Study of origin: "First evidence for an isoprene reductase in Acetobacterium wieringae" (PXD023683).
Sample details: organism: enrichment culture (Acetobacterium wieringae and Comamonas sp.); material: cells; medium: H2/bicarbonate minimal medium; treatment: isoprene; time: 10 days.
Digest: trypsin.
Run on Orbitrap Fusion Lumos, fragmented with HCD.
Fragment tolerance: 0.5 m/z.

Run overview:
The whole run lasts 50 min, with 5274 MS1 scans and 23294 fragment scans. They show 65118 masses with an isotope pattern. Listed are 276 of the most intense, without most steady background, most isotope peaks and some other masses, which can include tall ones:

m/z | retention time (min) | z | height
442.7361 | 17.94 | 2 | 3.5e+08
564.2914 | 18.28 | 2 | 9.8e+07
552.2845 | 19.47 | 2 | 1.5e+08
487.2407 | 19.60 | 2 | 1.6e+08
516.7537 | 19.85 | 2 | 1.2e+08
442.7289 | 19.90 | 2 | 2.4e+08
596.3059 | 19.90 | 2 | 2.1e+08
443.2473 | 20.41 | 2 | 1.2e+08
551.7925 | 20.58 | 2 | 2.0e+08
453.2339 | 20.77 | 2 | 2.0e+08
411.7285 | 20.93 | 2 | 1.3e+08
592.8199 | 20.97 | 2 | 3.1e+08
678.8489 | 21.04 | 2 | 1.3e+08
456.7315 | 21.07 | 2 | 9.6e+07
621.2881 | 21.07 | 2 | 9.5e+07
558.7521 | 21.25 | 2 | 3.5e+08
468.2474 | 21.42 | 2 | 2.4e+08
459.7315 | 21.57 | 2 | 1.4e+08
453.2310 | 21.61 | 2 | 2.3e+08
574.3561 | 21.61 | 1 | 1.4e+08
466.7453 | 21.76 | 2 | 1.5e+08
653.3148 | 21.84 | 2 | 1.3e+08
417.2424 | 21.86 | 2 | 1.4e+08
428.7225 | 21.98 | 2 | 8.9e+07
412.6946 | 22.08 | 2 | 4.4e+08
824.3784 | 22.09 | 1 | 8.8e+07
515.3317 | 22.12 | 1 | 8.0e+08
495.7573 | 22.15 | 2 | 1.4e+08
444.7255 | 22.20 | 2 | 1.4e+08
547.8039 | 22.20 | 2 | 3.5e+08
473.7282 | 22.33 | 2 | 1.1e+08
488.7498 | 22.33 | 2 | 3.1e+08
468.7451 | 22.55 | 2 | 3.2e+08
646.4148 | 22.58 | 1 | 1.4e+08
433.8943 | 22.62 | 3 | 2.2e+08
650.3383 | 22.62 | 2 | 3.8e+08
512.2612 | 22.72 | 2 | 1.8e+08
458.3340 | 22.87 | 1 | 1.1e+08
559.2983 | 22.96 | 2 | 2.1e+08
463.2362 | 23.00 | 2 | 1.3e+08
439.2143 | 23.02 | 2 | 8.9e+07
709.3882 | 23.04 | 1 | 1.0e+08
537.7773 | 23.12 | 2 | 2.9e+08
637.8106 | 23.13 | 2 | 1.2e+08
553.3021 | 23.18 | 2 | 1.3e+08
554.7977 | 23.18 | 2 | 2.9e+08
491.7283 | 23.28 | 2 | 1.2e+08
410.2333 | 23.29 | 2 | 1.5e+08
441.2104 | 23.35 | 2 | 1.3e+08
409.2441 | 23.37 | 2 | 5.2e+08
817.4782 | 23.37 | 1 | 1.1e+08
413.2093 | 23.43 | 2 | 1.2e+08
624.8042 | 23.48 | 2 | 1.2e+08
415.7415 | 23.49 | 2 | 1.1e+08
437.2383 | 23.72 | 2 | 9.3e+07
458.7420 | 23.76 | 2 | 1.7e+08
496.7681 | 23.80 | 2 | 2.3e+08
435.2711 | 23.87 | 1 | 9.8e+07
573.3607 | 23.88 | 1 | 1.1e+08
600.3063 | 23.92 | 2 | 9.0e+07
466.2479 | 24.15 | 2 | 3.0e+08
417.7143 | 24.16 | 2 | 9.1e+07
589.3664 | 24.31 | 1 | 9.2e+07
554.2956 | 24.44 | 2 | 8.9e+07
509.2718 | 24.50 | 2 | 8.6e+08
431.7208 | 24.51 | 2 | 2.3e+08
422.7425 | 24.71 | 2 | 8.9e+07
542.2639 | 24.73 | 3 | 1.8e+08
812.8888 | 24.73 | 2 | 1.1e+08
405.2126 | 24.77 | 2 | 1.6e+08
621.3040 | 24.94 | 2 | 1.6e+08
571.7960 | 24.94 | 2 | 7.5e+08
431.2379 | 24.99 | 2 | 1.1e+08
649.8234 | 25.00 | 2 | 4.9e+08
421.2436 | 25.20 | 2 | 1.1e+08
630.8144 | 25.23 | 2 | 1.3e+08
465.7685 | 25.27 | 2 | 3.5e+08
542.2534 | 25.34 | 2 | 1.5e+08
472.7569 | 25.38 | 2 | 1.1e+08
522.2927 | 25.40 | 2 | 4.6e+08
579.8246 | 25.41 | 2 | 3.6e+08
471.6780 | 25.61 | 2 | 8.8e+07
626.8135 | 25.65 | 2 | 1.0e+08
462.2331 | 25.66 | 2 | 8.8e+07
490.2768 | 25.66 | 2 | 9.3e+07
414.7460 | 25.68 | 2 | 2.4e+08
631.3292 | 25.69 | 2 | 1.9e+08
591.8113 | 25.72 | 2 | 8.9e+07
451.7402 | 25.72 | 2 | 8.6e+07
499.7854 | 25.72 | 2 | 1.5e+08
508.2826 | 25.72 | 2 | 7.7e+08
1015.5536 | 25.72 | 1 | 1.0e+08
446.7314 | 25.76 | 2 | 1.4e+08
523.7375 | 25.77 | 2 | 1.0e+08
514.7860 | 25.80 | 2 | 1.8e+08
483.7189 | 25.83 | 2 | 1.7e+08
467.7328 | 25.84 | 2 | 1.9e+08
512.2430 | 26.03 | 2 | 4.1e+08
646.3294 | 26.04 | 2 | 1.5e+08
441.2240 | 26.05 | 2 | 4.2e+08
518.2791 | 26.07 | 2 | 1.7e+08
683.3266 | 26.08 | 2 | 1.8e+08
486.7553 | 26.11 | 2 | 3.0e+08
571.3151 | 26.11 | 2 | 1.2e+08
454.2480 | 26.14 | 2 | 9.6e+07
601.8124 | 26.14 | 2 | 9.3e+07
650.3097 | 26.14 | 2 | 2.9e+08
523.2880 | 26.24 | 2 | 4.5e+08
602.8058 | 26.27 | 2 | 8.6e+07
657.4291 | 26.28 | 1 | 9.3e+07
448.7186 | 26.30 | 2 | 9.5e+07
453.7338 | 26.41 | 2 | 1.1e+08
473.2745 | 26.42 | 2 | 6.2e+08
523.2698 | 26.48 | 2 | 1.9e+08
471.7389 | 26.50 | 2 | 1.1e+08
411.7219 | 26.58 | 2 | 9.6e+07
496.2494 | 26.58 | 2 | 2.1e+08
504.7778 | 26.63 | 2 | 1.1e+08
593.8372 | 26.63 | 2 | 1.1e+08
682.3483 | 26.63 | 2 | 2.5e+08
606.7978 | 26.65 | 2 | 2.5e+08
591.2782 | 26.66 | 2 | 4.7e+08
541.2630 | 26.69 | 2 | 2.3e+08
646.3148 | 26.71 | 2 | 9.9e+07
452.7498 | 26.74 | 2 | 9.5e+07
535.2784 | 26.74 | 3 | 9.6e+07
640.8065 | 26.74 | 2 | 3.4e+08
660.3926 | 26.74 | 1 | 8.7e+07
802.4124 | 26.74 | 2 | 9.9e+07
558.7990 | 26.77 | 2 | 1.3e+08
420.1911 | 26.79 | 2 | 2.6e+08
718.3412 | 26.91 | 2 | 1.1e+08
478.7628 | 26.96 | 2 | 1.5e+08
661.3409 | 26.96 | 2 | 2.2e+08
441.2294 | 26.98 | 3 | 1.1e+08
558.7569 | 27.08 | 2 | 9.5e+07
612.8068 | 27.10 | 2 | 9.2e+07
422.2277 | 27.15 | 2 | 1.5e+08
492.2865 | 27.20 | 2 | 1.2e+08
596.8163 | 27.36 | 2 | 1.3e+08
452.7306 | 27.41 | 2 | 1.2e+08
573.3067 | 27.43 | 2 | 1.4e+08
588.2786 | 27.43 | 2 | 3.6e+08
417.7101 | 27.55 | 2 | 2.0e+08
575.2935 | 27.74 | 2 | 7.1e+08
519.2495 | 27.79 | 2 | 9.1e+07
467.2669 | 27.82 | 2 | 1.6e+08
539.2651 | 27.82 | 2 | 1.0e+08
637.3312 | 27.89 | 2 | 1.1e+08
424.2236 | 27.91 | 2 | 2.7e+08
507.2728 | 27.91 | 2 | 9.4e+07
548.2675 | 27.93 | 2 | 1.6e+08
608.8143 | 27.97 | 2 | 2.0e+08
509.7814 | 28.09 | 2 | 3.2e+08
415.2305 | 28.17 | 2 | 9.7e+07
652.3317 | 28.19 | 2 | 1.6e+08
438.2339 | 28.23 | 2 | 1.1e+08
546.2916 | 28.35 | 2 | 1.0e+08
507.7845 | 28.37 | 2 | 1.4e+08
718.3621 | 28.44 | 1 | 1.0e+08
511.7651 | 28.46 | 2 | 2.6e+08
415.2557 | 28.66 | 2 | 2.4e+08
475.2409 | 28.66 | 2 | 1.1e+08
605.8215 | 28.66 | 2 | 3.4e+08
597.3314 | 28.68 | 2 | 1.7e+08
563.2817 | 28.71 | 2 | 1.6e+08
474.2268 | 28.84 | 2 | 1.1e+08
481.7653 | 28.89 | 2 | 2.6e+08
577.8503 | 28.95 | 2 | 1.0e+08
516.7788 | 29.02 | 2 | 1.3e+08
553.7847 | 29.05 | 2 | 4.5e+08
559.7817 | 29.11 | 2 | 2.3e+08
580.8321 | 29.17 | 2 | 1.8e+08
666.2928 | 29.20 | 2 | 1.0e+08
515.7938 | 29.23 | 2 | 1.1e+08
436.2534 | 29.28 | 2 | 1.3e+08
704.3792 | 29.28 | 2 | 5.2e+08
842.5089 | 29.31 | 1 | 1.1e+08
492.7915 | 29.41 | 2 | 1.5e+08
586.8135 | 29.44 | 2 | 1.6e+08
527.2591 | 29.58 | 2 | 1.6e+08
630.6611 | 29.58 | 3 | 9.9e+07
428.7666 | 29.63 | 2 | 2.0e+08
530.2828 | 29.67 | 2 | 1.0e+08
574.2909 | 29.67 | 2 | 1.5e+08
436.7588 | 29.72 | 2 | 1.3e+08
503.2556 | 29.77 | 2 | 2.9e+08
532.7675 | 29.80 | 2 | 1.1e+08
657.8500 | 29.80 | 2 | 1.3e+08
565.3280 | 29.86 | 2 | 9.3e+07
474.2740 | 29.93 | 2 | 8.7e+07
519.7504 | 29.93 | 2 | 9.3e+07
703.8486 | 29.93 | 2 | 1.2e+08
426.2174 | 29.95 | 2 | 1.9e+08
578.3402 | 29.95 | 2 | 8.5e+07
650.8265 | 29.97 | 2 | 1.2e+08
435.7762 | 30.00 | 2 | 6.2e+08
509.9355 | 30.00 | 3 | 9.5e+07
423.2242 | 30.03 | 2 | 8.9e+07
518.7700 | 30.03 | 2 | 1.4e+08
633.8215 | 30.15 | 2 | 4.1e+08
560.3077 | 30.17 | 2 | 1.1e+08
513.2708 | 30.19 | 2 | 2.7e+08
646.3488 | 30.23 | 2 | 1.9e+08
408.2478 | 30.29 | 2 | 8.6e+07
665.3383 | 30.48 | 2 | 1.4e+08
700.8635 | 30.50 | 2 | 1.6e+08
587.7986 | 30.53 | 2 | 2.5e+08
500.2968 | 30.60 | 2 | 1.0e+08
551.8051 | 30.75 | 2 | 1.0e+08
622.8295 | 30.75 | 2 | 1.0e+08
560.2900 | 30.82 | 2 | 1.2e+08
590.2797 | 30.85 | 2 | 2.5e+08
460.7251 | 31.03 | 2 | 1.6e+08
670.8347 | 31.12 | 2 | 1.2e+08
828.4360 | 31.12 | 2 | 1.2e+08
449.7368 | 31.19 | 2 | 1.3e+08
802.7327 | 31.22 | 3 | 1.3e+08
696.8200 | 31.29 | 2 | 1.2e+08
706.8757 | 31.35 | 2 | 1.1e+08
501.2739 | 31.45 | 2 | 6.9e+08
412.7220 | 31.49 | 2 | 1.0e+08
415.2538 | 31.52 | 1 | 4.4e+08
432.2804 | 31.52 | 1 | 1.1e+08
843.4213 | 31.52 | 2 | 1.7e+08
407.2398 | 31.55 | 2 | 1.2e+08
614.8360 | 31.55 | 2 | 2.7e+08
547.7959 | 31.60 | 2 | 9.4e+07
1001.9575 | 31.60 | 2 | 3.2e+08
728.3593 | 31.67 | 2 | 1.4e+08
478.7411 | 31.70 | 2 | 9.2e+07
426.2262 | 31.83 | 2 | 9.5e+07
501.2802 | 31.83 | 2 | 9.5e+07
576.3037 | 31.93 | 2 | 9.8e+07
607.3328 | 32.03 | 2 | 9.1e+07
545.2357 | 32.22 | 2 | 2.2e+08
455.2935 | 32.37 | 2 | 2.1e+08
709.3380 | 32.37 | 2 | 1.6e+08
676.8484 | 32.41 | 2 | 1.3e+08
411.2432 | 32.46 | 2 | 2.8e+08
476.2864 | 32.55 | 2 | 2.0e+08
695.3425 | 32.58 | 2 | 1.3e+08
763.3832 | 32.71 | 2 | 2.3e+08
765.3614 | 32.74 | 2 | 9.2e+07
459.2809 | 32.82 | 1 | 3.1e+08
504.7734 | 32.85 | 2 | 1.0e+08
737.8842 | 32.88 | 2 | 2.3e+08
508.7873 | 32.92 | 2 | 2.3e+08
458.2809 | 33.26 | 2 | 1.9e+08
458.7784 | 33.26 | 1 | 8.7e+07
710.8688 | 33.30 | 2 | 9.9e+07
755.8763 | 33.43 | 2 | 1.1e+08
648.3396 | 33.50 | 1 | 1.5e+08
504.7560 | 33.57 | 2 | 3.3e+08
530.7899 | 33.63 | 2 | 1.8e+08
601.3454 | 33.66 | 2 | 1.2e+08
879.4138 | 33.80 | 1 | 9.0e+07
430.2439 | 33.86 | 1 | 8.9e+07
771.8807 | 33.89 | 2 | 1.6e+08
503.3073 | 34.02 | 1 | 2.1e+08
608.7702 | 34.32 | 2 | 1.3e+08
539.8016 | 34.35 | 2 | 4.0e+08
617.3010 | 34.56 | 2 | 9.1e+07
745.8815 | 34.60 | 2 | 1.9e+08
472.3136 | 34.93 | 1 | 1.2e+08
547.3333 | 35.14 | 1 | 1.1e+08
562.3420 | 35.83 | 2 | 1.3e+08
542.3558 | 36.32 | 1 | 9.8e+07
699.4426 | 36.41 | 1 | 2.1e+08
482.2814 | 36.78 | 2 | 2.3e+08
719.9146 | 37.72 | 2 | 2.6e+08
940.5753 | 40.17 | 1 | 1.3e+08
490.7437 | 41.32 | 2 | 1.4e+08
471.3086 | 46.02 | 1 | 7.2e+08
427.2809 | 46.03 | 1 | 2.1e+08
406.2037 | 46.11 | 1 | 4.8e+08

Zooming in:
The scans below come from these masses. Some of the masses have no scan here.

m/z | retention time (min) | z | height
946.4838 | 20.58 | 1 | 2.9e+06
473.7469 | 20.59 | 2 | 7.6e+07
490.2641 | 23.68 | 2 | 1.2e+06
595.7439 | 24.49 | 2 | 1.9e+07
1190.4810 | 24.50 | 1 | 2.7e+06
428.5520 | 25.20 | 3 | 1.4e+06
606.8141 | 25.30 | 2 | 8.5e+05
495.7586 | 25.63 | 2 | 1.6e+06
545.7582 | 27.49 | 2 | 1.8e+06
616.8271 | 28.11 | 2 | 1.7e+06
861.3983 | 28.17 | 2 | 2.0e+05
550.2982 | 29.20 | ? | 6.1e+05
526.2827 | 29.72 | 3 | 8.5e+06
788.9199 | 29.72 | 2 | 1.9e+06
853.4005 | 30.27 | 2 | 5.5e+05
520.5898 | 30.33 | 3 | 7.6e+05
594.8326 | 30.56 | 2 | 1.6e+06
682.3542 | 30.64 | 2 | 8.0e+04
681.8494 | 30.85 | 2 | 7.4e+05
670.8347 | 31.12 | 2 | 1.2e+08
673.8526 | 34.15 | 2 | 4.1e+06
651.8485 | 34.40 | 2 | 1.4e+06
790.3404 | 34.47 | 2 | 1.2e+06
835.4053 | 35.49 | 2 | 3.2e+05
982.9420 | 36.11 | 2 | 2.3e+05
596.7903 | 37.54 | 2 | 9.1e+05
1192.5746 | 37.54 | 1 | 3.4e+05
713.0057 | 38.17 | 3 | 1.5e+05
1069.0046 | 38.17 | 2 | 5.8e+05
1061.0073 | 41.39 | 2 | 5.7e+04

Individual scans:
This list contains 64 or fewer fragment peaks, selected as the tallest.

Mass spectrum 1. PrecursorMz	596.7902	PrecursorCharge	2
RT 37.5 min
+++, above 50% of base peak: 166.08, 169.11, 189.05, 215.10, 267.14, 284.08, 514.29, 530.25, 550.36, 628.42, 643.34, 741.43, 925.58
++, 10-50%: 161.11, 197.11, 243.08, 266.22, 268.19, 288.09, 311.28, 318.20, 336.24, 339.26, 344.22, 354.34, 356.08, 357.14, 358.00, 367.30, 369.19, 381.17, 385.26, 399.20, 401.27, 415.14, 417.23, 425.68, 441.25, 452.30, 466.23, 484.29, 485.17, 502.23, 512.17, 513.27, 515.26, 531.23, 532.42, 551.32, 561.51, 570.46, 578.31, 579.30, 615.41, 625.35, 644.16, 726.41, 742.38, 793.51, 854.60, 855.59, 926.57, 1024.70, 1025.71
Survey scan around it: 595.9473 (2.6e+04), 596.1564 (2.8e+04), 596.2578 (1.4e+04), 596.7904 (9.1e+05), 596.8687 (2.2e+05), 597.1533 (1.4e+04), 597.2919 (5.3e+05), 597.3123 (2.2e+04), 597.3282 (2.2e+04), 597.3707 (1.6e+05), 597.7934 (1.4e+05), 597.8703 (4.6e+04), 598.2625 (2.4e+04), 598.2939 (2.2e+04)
Peak assignments: y1 = 166.08; a2 = 215.10; b2 = 243.08; y2 = 267.14; y3-H2O = 336.24; y3 = 354.34; b4 = 415.14; a5 = 502.23; b5 = 530.25; b5 M+1 = 531.23; y5 = 550.36; y5 M+1 = 551.32; b6-H2O = 625.35; b6 = 643.34; b6 M+1 = 644.16
Putative peptide: LEGDDIPVSTF, confident, 99%

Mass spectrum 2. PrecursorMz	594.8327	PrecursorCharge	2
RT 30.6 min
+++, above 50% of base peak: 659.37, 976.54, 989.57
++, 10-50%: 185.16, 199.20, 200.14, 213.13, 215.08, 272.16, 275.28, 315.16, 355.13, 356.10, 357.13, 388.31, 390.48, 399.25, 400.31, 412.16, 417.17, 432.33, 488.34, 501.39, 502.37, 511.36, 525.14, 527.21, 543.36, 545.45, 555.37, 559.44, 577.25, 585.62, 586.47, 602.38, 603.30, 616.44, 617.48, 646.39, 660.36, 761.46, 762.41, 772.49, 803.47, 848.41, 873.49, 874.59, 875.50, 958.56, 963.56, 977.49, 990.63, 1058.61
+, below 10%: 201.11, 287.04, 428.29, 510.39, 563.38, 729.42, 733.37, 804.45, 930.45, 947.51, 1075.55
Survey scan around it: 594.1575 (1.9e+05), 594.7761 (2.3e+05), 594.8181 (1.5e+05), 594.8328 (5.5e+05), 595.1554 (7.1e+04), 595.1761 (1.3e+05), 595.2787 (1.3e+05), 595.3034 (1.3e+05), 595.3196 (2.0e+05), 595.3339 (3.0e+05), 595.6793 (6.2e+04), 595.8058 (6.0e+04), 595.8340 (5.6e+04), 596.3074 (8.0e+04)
Peak assignments: b2 = 200.14; b3 = 315.16; b4 = 428.29; y4 = 432.33; b5 = 543.36; y5 = 545.45; y10 2+ = 559.44; y6 = 646.39; y7 = 761.46; y7 M+1 = 762.41; y8 = 874.59; y8 M+1 = 875.50; y9 = 989.57; y9 M+1 = 990.63
Putative peptide: AKDIDTILSGR, confident, 99%

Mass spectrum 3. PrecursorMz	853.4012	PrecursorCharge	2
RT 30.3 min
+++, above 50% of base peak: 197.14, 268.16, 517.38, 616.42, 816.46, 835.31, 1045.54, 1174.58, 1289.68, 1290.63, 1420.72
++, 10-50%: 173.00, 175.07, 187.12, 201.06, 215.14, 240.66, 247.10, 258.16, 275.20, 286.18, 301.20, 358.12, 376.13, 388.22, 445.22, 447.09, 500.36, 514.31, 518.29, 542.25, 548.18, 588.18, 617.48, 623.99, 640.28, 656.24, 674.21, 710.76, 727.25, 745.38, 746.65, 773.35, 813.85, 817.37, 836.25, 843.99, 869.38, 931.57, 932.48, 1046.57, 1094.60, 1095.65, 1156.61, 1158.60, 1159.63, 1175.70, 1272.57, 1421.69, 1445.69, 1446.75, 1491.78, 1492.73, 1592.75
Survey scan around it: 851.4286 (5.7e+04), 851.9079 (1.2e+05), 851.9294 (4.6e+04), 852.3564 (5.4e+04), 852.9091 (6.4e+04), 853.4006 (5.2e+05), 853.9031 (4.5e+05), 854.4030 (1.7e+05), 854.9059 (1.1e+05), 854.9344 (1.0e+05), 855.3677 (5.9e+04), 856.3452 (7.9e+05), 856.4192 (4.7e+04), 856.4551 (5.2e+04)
Peak assignments: a2 = 187.12; b2-H2O = 197.14; b2 = 215.14; a3 or y2-NH3 = 258.16; b3-H2O = 268.16; y2 = 275.20; b3 = 286.18; y3 = 388.22; y4-NH3 = 500.36; b5-H2O = 514.31; y4 = 517.38; y4 M+1 = 518.29; y10 2+ = 588.18; y5 = 616.42; y5 M+1 = 617.48; y12 2+ = 710.76; y6 = 745.38; y13 2+ = 746.65; y7 = 816.46; y7 M+1 = 817.37; y8 = 931.57; y8 M+1 = 932.48; y9 = 1045.54; y9 M+1 = 1046.57; y10-H2O = 1156.61; y10 = 1174.58; y10 M+1 = 1175.70; y11-NH3 = 1272.57; y11 = 1289.68; y11 M+1 = 1290.63; y12 = 1420.72; y12 M+1 = 1421.69; y13 = 1491.78; y13 M+1 = 1492.73; y14 = 1592.75
Putative peptide: ITAMDENDAEVELQK, confident, 99%

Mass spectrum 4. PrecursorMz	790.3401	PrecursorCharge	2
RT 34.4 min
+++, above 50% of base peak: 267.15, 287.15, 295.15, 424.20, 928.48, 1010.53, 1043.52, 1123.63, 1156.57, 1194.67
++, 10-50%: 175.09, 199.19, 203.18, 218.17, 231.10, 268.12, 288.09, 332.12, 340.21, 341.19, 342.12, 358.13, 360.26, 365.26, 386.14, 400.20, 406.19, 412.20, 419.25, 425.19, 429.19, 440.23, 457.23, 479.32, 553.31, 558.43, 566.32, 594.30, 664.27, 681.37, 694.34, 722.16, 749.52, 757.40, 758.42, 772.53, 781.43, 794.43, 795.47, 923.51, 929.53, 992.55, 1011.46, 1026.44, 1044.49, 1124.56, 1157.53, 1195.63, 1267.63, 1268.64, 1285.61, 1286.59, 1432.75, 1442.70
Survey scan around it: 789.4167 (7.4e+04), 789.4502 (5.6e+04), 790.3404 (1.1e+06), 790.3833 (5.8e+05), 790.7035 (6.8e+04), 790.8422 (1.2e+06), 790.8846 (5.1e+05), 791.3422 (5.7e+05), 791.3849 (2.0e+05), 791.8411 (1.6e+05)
Peak assignments: y2 = 218.17; a2 = 267.15; b2 = 295.15; y3 = 365.26; b3-H2O = 406.19; b3 = 424.20; b3 M+1 = 425.19; y4 = 479.32; y5 = 594.30; a6 = 681.37; y6 = 757.40; prec-H2O 2+ = 781.43; y8 = 928.48; y8 M+1 = 929.53; y9-NH3 = 1026.44; y9 = 1043.52; y9 M+1 = 1044.49; y10 = 1156.57; y10 M+1 = 1157.53; y11-H2O = 1267.63; y11-H2O M+1 = 1268.64; y11 = 1285.61; y11 M+1 = 1286.59; y12 = 1432.75
Putative peptide: M(ox)FELDGNYDNFAK, confident, 99%

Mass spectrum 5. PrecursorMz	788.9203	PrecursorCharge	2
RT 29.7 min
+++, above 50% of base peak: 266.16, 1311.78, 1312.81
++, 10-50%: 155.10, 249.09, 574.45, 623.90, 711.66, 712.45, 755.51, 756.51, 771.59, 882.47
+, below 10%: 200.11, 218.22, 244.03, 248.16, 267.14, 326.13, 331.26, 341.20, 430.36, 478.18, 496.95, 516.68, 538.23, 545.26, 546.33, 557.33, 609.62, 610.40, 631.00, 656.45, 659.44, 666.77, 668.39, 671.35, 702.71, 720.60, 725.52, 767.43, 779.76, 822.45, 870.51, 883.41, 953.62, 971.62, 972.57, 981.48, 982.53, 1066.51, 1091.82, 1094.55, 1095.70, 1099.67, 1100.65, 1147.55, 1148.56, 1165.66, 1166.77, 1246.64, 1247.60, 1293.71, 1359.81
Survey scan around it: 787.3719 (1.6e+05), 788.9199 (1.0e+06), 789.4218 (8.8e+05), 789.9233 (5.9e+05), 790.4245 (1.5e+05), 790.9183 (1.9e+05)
Peak assignments: y2-H2O = 200.11; y2 = 218.22; b2-H2O = 248.16; b2-NH3 = 249.09; b2 = 266.16; y3 = 331.26; y4 = 430.36; b4 = 478.18; y5 = 545.26; b10 2+ = 574.45; b11 2+ = 623.90; y12 2+ = 656.45; y13-H2O 2+ = 711.66; y13 2+ = 720.60; y7 = 755.51; y7 M+1 = 756.51; b7 = 822.45; y8 = 870.51; y9-H2O = 953.62; y9 = 971.62; y10 = 1099.67; y10 M+1 = 1100.65; b10 = 1147.55; b10 M+1 = 1148.56; b11 = 1246.64; b11 M+1 = 1247.60; y12-H2O = 1293.71; y12 = 1311.78; y12 M+1 = 1312.81; b12 = 1359.81
Putative peptide: HQPDKTDPIDVLAK, confident, 99%

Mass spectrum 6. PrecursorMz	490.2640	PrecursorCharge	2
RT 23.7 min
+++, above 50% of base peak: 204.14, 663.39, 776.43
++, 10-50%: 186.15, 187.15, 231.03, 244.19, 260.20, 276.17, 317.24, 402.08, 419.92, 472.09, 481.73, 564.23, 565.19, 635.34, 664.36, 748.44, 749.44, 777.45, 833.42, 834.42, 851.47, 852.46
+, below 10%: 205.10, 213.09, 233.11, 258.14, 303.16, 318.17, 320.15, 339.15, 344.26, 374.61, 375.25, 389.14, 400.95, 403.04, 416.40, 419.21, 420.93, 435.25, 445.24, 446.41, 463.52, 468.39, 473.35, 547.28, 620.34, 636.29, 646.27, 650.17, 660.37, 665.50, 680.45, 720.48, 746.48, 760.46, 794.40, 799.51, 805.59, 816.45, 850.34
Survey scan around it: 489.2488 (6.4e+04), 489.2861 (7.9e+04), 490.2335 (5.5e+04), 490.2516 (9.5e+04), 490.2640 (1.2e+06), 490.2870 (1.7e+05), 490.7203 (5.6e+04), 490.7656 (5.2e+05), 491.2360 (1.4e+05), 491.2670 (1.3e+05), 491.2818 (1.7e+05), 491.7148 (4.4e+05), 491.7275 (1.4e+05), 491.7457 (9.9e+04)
Peak assignments: y2-H2O = 186.15; y2 = 204.14; b2-NH3 = 303.16; y3 = 317.24; b2 = 320.15; b3 = 435.25; b4-NH3 = 547.28; b4 = 564.23; b4 M+1 = 565.19; a5 = 635.34; b5-NH3 = 646.27; y6 = 660.37; b5 = 663.39; b5 M+1 = 664.36; b6 = 776.43; b6 M+1 = 777.45; y7-NH3 = 799.51; b7 = 833.42; b7 M+1 = 834.42
Putative peptide: YRDEVIGK, confident, 99%

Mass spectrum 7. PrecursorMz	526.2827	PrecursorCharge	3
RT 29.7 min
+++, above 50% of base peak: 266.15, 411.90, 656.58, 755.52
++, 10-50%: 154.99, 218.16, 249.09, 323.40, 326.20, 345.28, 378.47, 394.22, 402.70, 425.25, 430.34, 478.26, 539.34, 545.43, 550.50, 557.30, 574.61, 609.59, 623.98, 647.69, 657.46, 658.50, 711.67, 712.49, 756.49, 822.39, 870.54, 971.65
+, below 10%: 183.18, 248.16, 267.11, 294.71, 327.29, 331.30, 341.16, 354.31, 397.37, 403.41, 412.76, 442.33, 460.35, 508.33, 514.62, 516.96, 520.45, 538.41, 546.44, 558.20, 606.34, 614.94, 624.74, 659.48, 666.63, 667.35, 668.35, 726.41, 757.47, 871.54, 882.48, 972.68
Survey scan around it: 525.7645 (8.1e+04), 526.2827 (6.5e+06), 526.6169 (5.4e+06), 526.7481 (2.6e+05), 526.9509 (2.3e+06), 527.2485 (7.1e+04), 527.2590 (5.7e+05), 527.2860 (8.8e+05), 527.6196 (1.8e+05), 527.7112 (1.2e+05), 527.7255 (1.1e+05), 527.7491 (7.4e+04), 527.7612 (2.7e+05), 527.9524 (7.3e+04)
Same neutral mass as scan 5, at another charge and at about the same time. Recurring here: scan 5's y2, y3, y4, y5, y7, y8, y9 and y12 2+.
Peak assignments: y2 = 218.16; b2-H2O = 248.16; b2-NH3 = 249.09; b2 = 266.15; y3 = 331.30; b6 2+ = 354.31; y7 2+ = 378.47; b7-H2O 2+ = 402.70; b7 2+ = 411.90; y4 = 430.34; b4 = 478.26; b9 2+ = 516.96; y5 = 545.43; y5 M+1 = 546.44; y10 2+ = 550.50; b10 2+ = 574.61; b5 = 606.34; b11-H2O 2+ = 614.94; b11 2+ = 623.98; y12 2+ = 656.58; y6 = 658.50; y6 M+1 = 659.48; y7 = 755.52; y7 M+1 = 756.49; b7 = 822.39; y8 = 870.54; y8 M+1 = 871.54; y9 = 971.65; y9 M+1 = 972.68
Putative peptide: HQPDKTDPIDVLAK, confident, 99%

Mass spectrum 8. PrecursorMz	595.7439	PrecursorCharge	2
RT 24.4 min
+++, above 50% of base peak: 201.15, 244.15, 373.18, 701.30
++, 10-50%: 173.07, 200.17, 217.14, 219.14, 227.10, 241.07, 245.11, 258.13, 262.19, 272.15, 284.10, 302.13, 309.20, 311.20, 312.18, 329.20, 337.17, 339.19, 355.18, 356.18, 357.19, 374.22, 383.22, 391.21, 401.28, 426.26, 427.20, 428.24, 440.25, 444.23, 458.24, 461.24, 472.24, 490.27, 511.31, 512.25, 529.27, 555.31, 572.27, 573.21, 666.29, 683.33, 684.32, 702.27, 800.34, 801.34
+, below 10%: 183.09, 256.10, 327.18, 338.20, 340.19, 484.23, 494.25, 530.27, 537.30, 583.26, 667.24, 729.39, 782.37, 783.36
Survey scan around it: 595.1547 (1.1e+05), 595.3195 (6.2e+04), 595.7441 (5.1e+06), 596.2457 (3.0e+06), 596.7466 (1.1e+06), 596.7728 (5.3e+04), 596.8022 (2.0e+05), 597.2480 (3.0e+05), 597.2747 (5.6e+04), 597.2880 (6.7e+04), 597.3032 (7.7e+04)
Peak assignments: y2-H2O = 201.15; y2 = 219.14; b2-NH3 = 227.10; b2 = 244.15; b3-H2O = 355.18; b3 = 373.18; b3 M+1 = 374.22; y4 = 391.21; b4-H2O = 426.26; b4-NH3 = 427.20; b4 = 444.23; y5-H2O = 472.24; y5 = 490.27; b5 = 572.27; b5 M+1 = 573.21; b6-H2O = 683.33; b6-NH3 = 684.32; b6 = 701.30; b6 M+1 = 702.27; y7-H2O = 729.39; b7-H2O = 782.37; b7-NH3 = 783.36; b7 = 800.34
Putative peptide: DQEAQEVGDEA, confident, 99%

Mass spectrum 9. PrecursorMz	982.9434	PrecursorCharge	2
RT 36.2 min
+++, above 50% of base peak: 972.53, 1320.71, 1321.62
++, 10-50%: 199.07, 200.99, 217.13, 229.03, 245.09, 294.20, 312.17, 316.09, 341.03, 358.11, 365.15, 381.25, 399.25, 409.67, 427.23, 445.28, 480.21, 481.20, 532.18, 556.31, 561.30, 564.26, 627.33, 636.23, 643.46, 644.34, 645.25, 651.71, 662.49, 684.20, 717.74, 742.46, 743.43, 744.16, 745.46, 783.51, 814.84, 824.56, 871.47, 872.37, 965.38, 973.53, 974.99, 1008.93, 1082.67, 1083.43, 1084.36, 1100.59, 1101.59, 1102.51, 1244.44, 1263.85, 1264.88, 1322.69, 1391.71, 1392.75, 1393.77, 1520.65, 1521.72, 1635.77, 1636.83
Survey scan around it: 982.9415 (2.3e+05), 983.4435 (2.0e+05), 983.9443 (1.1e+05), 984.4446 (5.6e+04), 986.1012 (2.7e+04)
Peak assignments: b2-H2O = 199.07; b2 = 217.13; y2 = 294.20; b3-H2O = 312.17; y3 = 365.15; b4-H2O = 427.23; b4 = 445.28; y4 = 480.21; b5-H2O = 556.31; b6-H2O = 627.33; y5 = 643.46; y5 M+1 = 644.34; y6 = 742.46; y7 = 871.47; y7 M+1 = 872.37; y8 = 972.53; y8 M+1 = 973.53; y9-H2O = 1082.67; y9 = 1100.59; y9 M+1 = 1101.59; y10 = 1263.85; y10 M+1 = 1264.88; y11 = 1320.71; y11 M+1 = 1321.62; b12 = 1322.69; y12 = 1391.71; y12 M+1 = 1392.75; y13 = 1520.65; y13 M+1 = 1521.72; y14 = 1635.77
Putative peptide: ESLDEAGYQTEVYDAFK, confident, 99%

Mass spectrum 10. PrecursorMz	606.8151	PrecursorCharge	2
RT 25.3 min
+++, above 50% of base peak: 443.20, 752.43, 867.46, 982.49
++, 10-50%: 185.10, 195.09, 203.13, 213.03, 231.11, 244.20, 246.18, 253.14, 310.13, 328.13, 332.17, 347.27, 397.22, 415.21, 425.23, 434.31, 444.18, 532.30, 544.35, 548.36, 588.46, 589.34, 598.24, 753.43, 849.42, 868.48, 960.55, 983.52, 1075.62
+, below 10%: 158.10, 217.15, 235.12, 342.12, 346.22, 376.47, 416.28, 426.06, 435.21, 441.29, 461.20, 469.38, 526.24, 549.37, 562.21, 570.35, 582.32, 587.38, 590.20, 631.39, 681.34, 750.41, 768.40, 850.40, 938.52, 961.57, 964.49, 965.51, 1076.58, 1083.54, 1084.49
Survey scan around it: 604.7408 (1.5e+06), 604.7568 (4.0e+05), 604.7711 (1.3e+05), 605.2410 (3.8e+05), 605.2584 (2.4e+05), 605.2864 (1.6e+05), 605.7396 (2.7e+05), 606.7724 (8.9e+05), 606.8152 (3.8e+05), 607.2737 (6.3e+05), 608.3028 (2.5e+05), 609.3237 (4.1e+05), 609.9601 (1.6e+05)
Peak assignments: b2-H2O = 235.12; b2 = 253.14; y3-H2O = 328.13; y3 = 346.22; a4 = 441.29; b4 = 469.38; y5 = 532.30; b5 = 582.32; y6 = 631.39; b6 = 681.34; b7-H2O = 750.41; b7 = 768.40; b8-H2O = 849.42; b8-H2O M+1 = 850.40; b8 = 867.46; b8 M+1 = 868.48; b9 = 938.52; y9 = 960.55; y9 M+1 = 961.57; y10 = 1075.62; y10 M+1 = 1076.58
Putative peptide: HDSEIVSVAQK, confident, 99%

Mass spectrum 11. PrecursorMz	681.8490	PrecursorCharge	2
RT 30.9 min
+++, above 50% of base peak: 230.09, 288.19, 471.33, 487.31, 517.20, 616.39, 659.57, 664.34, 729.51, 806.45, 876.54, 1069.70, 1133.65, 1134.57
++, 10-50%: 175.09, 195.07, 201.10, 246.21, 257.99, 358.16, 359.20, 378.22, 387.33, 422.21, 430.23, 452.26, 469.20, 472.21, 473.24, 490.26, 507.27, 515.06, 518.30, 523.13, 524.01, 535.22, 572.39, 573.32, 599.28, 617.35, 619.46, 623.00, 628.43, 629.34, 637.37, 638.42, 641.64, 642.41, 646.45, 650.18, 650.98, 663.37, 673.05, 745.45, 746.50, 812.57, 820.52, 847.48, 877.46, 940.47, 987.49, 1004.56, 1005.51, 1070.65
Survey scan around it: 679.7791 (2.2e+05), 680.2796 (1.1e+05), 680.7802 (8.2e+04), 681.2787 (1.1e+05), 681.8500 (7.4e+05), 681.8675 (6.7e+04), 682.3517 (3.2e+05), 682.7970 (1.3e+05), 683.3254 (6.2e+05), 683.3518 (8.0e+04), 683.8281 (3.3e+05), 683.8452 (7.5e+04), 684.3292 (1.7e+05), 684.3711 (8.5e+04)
Peak assignments: b2 = 230.09; y2 = 246.21; b3 = 359.20; b4-H2O = 469.20; y4 = 487.31; y5 = 616.39; y5 M+1 = 617.35; prec-H2O 2+ = 673.05; y6 = 729.51; y7 = 876.54; y7 M+1 = 877.46; y8 = 1004.56; y8 M+1 = 1005.51; y9 = 1133.65; y9 M+1 = 1134.57
Putative peptide: TQEQM(ox)LEQIVK, confident, 99%

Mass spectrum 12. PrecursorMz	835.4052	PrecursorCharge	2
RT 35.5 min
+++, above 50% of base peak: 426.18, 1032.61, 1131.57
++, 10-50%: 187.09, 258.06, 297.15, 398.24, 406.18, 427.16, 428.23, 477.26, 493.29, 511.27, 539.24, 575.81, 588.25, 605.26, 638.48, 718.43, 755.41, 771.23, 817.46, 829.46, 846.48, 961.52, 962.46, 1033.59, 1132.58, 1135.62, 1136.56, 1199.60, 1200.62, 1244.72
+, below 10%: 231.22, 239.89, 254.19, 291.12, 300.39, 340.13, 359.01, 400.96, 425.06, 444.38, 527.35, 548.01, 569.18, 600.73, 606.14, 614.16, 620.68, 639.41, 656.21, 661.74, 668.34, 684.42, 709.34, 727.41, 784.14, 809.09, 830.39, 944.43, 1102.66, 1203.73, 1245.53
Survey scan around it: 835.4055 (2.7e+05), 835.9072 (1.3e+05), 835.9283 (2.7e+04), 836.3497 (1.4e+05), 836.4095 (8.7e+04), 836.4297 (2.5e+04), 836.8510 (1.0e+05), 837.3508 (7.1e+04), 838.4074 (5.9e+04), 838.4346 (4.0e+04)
Peak assignments: y2-NH3 = 187.09; y3 = 291.12; b4 = 297.15; a5 = 398.24; y4 = 406.18; b5 = 426.18; b5 M+1 = 427.16; y5 = 477.26; a6 = 511.27; b6 = 539.24; y6-NH3 = 588.25; y6 = 605.26; y6 M+1 = 606.14; b7 = 638.48; b8 = 709.34; y7 = 718.43; y8-NH3 = 829.46; y8-NH3 M+1 = 830.39; y8 = 846.48; y9-NH3 = 944.43; y9 = 961.52; y9 M+1 = 962.46; y10 = 1032.61; y10 M+1 = 1033.59; y11 = 1131.57; y11 M+1 = 1132.58; y12 = 1244.72; y12 M+1 = 1245.53
Putative peptide: (pyro)-QGAGEIVADQLQADSGK, confident, 99%

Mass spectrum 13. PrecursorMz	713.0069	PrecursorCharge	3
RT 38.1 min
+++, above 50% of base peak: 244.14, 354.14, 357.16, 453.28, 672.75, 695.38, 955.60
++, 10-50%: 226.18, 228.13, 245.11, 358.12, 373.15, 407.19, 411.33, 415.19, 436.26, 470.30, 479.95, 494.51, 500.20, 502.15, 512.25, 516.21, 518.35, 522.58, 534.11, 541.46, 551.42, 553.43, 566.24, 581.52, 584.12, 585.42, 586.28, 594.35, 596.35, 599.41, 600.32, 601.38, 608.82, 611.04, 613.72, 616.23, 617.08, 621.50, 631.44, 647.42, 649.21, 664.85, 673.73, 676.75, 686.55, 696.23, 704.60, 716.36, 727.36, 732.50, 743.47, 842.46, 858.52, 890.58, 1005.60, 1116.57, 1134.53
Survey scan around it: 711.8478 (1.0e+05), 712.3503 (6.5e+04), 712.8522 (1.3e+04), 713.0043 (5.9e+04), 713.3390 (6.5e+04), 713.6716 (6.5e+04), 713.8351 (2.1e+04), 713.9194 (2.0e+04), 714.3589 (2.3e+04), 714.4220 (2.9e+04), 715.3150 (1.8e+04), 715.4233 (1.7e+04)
Peak assignments: y2-H2O = 226.18; b2 = 228.13; y2 = 244.14; y3 or b3 = 357.16; y4 or b4 = 470.30; y5 = 585.42; b5 = 599.41; b6 = 727.36; y6 = 732.50; y8 = 890.58; y16 2+ = 955.60; y9 = 1005.60; y10 = 1134.53
Putative peptide: LNELEQM(ox)EEDGTFDLLPK, confident, 99%

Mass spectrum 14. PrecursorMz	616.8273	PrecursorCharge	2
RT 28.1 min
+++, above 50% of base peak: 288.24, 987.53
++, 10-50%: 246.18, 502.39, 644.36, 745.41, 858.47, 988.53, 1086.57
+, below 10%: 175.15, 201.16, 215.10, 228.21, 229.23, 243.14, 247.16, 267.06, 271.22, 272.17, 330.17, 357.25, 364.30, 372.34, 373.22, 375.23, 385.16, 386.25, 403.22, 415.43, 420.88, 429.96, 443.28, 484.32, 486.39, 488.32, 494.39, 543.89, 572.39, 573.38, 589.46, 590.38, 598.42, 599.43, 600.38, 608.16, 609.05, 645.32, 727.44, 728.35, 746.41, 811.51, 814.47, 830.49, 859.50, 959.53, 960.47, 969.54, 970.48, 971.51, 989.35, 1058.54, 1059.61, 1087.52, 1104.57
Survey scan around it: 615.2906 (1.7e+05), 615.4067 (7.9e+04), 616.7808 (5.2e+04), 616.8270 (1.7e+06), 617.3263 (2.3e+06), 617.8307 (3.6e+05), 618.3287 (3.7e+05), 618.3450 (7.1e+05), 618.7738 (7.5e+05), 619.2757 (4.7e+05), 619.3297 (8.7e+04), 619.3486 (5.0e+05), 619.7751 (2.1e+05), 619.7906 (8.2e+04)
Peak assignments: y2-H2O = 228.21; y2 = 246.18; y3-H2O = 357.25; y3 = 375.23; y4 = 488.32; y5-NH3 = 572.39; y5 = 589.46; y5 M+1 = 590.38; prec-H2O 2+ = 608.16; b6 = 644.36; b6 M+1 = 645.32; b7-H2O = 727.44; b7 = 745.41; b7 M+1 = 746.41; a8 = 830.49; b8 = 858.47; b8 M+1 = 859.50; a9 = 959.53; b9-H2O = 969.54; b9-NH3 = 970.48; b9-NH3 M+1 = 971.51; b9 = 987.53; b9 M+1 = 988.53; b10 = 1086.57; b10 M+1 = 1087.52
Putative peptide: RDGSLDTLEVK, confident, 99%

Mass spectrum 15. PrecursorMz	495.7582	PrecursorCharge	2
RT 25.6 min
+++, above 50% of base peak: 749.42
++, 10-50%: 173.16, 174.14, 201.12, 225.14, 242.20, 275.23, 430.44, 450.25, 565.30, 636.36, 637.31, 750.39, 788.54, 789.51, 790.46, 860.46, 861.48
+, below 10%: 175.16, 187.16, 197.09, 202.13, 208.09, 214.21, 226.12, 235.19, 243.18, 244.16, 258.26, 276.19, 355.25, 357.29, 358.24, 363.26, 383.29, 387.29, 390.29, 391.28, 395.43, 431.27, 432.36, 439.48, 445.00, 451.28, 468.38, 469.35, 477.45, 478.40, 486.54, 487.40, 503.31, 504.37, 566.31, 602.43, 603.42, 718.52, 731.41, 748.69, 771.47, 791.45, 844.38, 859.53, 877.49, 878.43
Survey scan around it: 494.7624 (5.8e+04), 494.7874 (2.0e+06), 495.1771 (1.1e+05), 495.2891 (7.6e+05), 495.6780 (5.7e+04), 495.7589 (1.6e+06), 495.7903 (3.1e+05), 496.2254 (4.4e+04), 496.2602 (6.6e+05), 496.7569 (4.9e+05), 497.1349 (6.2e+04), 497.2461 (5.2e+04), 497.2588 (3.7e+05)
Peak assignments: a2 = 214.21; b2-NH3 = 225.14; b2 = 242.20; y2-H2O = 258.26; y2 = 276.19; b3 = 355.25; y3 = 363.26; y8-H2O 2+ = 430.44; y4 = 450.25; y4 M+1 = 451.28; y5 = 565.30; y5 M+1 = 566.31; y6 = 636.36; y6 M+1 = 637.31; y7-H2O = 731.41; y7 = 749.42; y7 M+1 = 750.39; b8 = 844.38; y8-H2O = 859.53; y8-NH3 = 860.46; y8-NH3 M+1 = 861.48; y8 = 877.49; y8 M+1 = 878.43
Putative peptide: LQLADSSEK, confident, 99%

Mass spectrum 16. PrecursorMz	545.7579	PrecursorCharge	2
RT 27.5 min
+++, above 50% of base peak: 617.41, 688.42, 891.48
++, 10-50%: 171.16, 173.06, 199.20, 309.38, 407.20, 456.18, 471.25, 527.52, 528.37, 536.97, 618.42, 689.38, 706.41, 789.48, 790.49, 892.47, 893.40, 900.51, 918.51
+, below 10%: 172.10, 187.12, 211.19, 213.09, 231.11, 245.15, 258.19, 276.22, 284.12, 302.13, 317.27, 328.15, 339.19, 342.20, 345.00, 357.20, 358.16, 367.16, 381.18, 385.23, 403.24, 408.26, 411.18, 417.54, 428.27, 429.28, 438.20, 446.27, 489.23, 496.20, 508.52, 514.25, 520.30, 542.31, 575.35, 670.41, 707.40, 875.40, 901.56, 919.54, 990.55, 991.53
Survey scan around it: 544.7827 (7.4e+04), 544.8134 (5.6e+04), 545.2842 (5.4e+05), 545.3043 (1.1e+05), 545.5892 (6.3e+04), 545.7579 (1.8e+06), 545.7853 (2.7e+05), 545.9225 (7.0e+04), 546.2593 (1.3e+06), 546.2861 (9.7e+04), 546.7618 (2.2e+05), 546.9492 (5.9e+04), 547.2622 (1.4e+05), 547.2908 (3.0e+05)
Peak assignments: b2 = 173.06; y2-H2O = 258.19; y2 = 276.22; b3-H2O = 284.12; b3 = 302.13; y5 2+ = 309.38; b4-H2O = 385.23; b4 = 403.24; y3 = 407.20; y3 M+1 = 408.26; a5 = 446.27; b5-H2O = 456.18; y4 = 520.30; prec-H2O 2+ = 536.97; y5 = 617.41; y5 M+1 = 618.42; y6-H2O = 670.41; y6 = 688.42; y6 M+1 = 689.38; y7 = 789.48; y7 M+1 = 790.49; y8-H2O = 900.51; y8 = 918.51; y8 M+1 = 919.54
Putative peptide: GDETAPLMEK, confident, 99%

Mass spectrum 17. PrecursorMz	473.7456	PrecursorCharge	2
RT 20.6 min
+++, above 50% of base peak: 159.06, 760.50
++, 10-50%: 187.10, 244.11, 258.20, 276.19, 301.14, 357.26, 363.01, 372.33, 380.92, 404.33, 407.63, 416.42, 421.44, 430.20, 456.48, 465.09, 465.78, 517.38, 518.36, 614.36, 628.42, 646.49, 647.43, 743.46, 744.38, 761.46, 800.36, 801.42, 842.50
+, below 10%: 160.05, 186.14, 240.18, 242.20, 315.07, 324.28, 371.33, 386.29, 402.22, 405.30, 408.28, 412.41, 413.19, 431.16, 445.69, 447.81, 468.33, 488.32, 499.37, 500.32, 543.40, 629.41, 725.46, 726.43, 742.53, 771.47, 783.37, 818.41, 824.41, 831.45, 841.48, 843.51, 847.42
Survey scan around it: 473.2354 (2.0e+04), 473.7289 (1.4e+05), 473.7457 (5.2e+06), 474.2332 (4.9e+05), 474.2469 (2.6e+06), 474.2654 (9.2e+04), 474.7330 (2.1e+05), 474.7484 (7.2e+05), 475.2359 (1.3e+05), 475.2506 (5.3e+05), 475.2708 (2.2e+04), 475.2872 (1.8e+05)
Peak assignments: a2 = 159.06; b2 = 187.10; y2-H2O = 258.20; y2 = 276.19; b3 = 301.14; y6 2+ = 380.92; y3-H2O = 386.29; a4 = 402.22; y3 = 404.33; y3 M+1 = 405.30; y7 2+ = 416.42; b4 = 430.20; b4 M+1 = 431.16; prec-H2O 2+ = 465.09; y4-H2O = 499.37; y4-NH3 = 500.32; y4 = 517.38; y4 M+1 = 518.36; b5 = 543.40; y5-H2O = 628.42; y5 = 646.49; y6-H2O = 742.53; y6-NH3 = 743.46; y6-NH3 M+1 = 744.38; y6 = 760.50; y6 M+1 = 761.46; b7-NH3 = 783.37; b7 = 800.36; y7 = 831.45
Putative peptide: DANELKEK, confident, 99%

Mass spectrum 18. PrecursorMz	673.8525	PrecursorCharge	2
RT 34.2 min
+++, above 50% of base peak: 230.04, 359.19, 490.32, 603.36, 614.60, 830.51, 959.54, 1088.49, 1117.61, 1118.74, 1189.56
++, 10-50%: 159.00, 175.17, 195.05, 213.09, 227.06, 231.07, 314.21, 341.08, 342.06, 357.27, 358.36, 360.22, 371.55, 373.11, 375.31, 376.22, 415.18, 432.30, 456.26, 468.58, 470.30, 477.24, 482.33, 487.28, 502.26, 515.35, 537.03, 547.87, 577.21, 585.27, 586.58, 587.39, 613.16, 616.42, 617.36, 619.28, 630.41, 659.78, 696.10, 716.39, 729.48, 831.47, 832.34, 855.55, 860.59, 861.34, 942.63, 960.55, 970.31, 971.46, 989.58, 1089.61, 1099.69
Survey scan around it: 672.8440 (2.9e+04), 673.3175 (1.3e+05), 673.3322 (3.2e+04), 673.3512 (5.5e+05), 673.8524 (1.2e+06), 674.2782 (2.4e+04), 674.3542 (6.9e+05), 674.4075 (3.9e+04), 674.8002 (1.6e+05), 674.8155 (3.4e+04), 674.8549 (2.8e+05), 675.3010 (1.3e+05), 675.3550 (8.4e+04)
Against scan 11, this peptide measures about 15.99 Da lighter. Shared peaks include that scan's b2, b3, y5 and y6. Shifted by that mass: that scan's y7 to 860.59, y9 to 1117.61.
Peak assignments: b2-NH3 = 213.09; b2 = 230.04; b3-H2O = 341.08; b3 = 359.19; b3 M+1 = 360.22; b4-NH3 or y4-NH3 = 470.30; b4 or y4 = 487.28; y5 = 616.42; y6 = 729.48; y7 = 860.59; y9 = 1117.61
Putative peptide: TQEQMLEQIVK, fairly confident, 95%

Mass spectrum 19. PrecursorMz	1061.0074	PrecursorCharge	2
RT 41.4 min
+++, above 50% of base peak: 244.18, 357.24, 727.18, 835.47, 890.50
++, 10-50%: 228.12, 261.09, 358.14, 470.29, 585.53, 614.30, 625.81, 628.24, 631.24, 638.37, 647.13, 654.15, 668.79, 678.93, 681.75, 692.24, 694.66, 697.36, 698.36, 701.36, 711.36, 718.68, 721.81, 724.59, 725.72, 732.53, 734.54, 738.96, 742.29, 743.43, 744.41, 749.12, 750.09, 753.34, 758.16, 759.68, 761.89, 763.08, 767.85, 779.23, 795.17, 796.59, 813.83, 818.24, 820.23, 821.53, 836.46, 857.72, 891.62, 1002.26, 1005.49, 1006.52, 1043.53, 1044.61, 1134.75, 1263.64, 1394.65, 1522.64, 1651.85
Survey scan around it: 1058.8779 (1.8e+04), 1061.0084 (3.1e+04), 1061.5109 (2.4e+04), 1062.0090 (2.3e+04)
Against scan 13, this peptide measures about 16.00 Da lighter. The peaks in common include scan 13's b2, y2, y5, y6, y8, y9 and y10.
Peak assignments: b2 = 228.12; y2 = 244.18; y3 = 357.24; y3 M+1 = 358.14; b4 or y4 = 470.29; y5 = 585.53; y6 = 732.53; y13-H2O 2+ or y13-NH3 2+ = 753.34; y13 2+ = 761.89; y8 = 890.50; y8 M+1 = 891.62; y9 = 1005.49; y10 = 1134.75; y11 = 1263.64; y12 = 1394.65; y13 = 1522.64; y14 = 1651.85
Putative peptide: LNELEQMEEDGTFDLLPK, confident, 99%

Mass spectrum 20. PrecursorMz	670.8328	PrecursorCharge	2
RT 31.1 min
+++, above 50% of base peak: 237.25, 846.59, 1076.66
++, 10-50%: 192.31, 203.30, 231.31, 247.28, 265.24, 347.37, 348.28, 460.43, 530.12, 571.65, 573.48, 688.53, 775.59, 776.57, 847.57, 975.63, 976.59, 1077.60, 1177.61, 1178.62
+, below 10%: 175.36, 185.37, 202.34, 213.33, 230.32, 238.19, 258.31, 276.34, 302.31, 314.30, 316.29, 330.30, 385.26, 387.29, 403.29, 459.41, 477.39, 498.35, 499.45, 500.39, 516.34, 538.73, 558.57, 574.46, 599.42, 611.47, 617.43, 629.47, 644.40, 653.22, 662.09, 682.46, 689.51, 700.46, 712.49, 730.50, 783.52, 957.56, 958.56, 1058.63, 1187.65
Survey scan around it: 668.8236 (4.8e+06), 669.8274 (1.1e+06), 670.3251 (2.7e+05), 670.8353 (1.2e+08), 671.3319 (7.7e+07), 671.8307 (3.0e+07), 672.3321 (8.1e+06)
Peak assignments: a2 = 237.25; b2-H2O = 247.28; y2-H2O = 258.31; b2 = 265.24; y2 = 276.34; y3-NH3 = 330.30; y3 = 347.37; y4 = 460.43; b4-H2O = 477.39; y10-H2O 2+ = 530.12; y5 = 573.48; y5 M+1 = 574.46; prec-H2O 2+ = 662.09; y6 = 688.53; y6 M+1 = 689.51; y7 = 775.59; y7 M+1 = 776.57; y8 = 846.59; y8 M+1 = 847.57; y9-H2O = 957.56; y9 = 975.63; y10-H2O = 1058.63; y10 = 1076.66; y10 M+1 = 1077.60; y11 or b11-NH3 = 1177.61
Putative peptide: YTTEASDLLAEK, confident, 99%

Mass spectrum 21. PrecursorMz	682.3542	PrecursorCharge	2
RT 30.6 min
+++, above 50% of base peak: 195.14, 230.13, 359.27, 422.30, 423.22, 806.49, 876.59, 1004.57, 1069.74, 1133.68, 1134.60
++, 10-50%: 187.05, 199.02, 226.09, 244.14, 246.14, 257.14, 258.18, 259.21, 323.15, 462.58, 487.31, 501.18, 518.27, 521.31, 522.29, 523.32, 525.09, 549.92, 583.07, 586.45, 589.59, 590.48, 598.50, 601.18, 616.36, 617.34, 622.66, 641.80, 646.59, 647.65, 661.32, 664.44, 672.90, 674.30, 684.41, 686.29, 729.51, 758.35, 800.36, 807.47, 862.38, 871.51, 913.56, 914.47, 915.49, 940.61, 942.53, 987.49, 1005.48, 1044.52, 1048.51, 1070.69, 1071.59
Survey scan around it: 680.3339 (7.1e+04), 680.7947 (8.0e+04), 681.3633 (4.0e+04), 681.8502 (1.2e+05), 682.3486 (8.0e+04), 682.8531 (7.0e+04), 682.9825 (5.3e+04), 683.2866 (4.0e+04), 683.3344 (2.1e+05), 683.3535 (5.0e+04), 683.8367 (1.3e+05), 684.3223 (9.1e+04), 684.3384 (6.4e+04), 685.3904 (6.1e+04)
Peak assignments: b2 = 230.13; y2 = 246.14; y3 or b3 = 359.27; b4 or y4 = 487.31; y5-H2O = 598.50; y5 = 616.36; prec-H2O 2+ = 672.90; y6 = 729.51; y7 = 876.59; y8 = 1004.57; y8 M+1 = 1005.48; y9 = 1133.68; y9 M+1 = 1134.60
Putative peptide: TQEQM(ox)LEQIVK as its M+1 isotope, confident, 99%

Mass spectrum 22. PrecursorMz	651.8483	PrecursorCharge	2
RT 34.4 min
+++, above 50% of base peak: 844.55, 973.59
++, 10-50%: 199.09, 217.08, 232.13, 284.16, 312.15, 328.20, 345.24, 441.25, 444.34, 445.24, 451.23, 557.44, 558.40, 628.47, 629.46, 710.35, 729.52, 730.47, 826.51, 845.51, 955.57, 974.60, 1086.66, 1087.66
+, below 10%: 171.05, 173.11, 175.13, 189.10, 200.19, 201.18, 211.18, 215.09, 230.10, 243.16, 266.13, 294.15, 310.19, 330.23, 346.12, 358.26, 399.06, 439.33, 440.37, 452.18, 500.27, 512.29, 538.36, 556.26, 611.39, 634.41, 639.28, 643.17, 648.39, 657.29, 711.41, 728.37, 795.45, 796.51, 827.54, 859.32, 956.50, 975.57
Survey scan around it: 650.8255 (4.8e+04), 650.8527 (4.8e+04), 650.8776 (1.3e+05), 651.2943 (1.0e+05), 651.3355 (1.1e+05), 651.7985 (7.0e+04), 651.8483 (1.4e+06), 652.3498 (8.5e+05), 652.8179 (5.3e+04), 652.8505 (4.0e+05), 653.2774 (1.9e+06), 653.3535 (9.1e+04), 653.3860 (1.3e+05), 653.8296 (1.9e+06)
Peak assignments: y1 = 175.13; a2 = 189.10; b2-H2O = 199.09; y2-NH3 = 215.09; b2 = 217.08; y2 = 232.13; b3-H2O = 312.15; y3-NH3 = 328.20; b3 = 330.23; y3 = 345.24; b4-H2O = 441.25; y4 = 444.34; y4 M+1 = 445.24; b5-H2O = 556.26; y5 = 557.44; y5 M+1 = 558.40; y6-NH3 = 611.39; y6 = 628.47; y6 M+1 = 629.46; b6-H2O = 657.29; b7-H2O = 728.37; y7 = 729.52; y7 M+1 = 730.47; y8-H2O = 826.51; y8 = 844.55; y8 M+1 = 845.51; b8 = 859.32; y9-H2O = 955.57; y9 = 973.59; y9 M+1 = 974.60; y10 = 1086.66; y10 M+1 = 1087.66
Putative peptide: ESIEDTAIVLGR, confident, 99%

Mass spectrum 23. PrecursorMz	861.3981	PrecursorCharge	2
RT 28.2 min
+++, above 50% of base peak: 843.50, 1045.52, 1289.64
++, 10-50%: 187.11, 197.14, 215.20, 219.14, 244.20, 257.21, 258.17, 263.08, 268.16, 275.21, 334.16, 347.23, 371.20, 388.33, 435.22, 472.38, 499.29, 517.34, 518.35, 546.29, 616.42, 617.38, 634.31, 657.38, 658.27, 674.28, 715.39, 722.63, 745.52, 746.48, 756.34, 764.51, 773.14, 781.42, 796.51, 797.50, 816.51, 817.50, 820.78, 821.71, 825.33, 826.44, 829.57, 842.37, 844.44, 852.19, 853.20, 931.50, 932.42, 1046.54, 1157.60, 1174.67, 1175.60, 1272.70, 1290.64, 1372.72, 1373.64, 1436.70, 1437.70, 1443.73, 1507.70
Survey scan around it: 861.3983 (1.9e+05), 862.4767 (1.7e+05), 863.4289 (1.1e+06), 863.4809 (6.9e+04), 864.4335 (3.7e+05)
Compared with scan 3, the neutral mass is about 15.99 Da heavier. Shared peaks include scan 3's y4, y5, y6, y7, y8, y9, y10 and y11. Shifted by that mass: scan 3's y12 to 1436.70, y13 to 1507.70.
Peak assignments: a2 = 187.11; b2-H2O = 197.14; b2 = 215.20; y2-H2O = 257.21; a3 or y2-NH3 = 258.17; b3-H2O = 268.16; y2 = 275.21; y3 = 388.33; y4 = 517.34; y4 M+1 = 518.35; y5 = 616.42; y5 M+1 = 617.38; y6 = 745.52; y7 = 816.51; y7 M+1 = 817.50; y8 = 931.50; y8 M+1 = 932.42; y9 = 1045.52; y9 M+1 = 1046.54; y10-NH3 = 1157.60; y10 = 1174.67; y10 M+1 = 1175.60; y11 = 1289.64; y11 M+1 = 1290.64; y12 = 1436.70; y12 M+1 = 1437.70; y13 = 1507.70
Putative peptide: ITAM(ox)DENDAEVELQK, confident, 99%

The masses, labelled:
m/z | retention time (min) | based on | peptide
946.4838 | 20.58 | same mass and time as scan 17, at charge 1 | DANELKEK
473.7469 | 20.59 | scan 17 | DANELKEK
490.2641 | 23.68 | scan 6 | YRDEVIGK
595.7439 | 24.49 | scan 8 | DQEAQEVGDEA
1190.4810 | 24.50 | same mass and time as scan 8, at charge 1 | DQEAQEVGDEA
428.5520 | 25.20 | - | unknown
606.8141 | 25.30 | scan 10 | HDSEIVSVAQK
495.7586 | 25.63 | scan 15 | LQLADSSEK
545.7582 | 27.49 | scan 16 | GDETAPLMEK
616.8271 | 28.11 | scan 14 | RDGSLDTLEVK
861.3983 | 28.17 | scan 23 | ITAM(ox)DENDAEVELQK
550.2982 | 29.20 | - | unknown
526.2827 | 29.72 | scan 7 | HQPDKTDPIDVLAK
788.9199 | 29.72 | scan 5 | HQPDKTDPIDVLAK
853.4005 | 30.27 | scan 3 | ITAMDENDAEVELQK
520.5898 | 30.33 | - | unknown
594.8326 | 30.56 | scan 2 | AKDIDTILSGR
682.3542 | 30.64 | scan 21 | TQEQM(ox)LEQIVK as its M+1 isotope
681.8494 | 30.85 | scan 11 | TQEQM(ox)LEQIVK
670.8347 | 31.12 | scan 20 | YTTEASDLLAEK
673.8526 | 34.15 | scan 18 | TQEQMLEQIVK
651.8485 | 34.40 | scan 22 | ESIEDTAIVLGR
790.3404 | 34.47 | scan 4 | M(ox)FELDGNYDNFAK
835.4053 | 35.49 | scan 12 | (pyro)-QGAGEIVADQLQADSGK
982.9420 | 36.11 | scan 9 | ESLDEAGYQTEVYDAFK
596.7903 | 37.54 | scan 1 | LEGDDIPVSTF
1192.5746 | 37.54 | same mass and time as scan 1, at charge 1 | LEGDDIPVSTF
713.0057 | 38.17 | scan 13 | LNELEQM(ox)EEDGTFDLLPK
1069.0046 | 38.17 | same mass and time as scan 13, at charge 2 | LNELEQM(ox)EEDGTFDLLPK
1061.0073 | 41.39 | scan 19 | LNELEQMEEDGTFDLLPK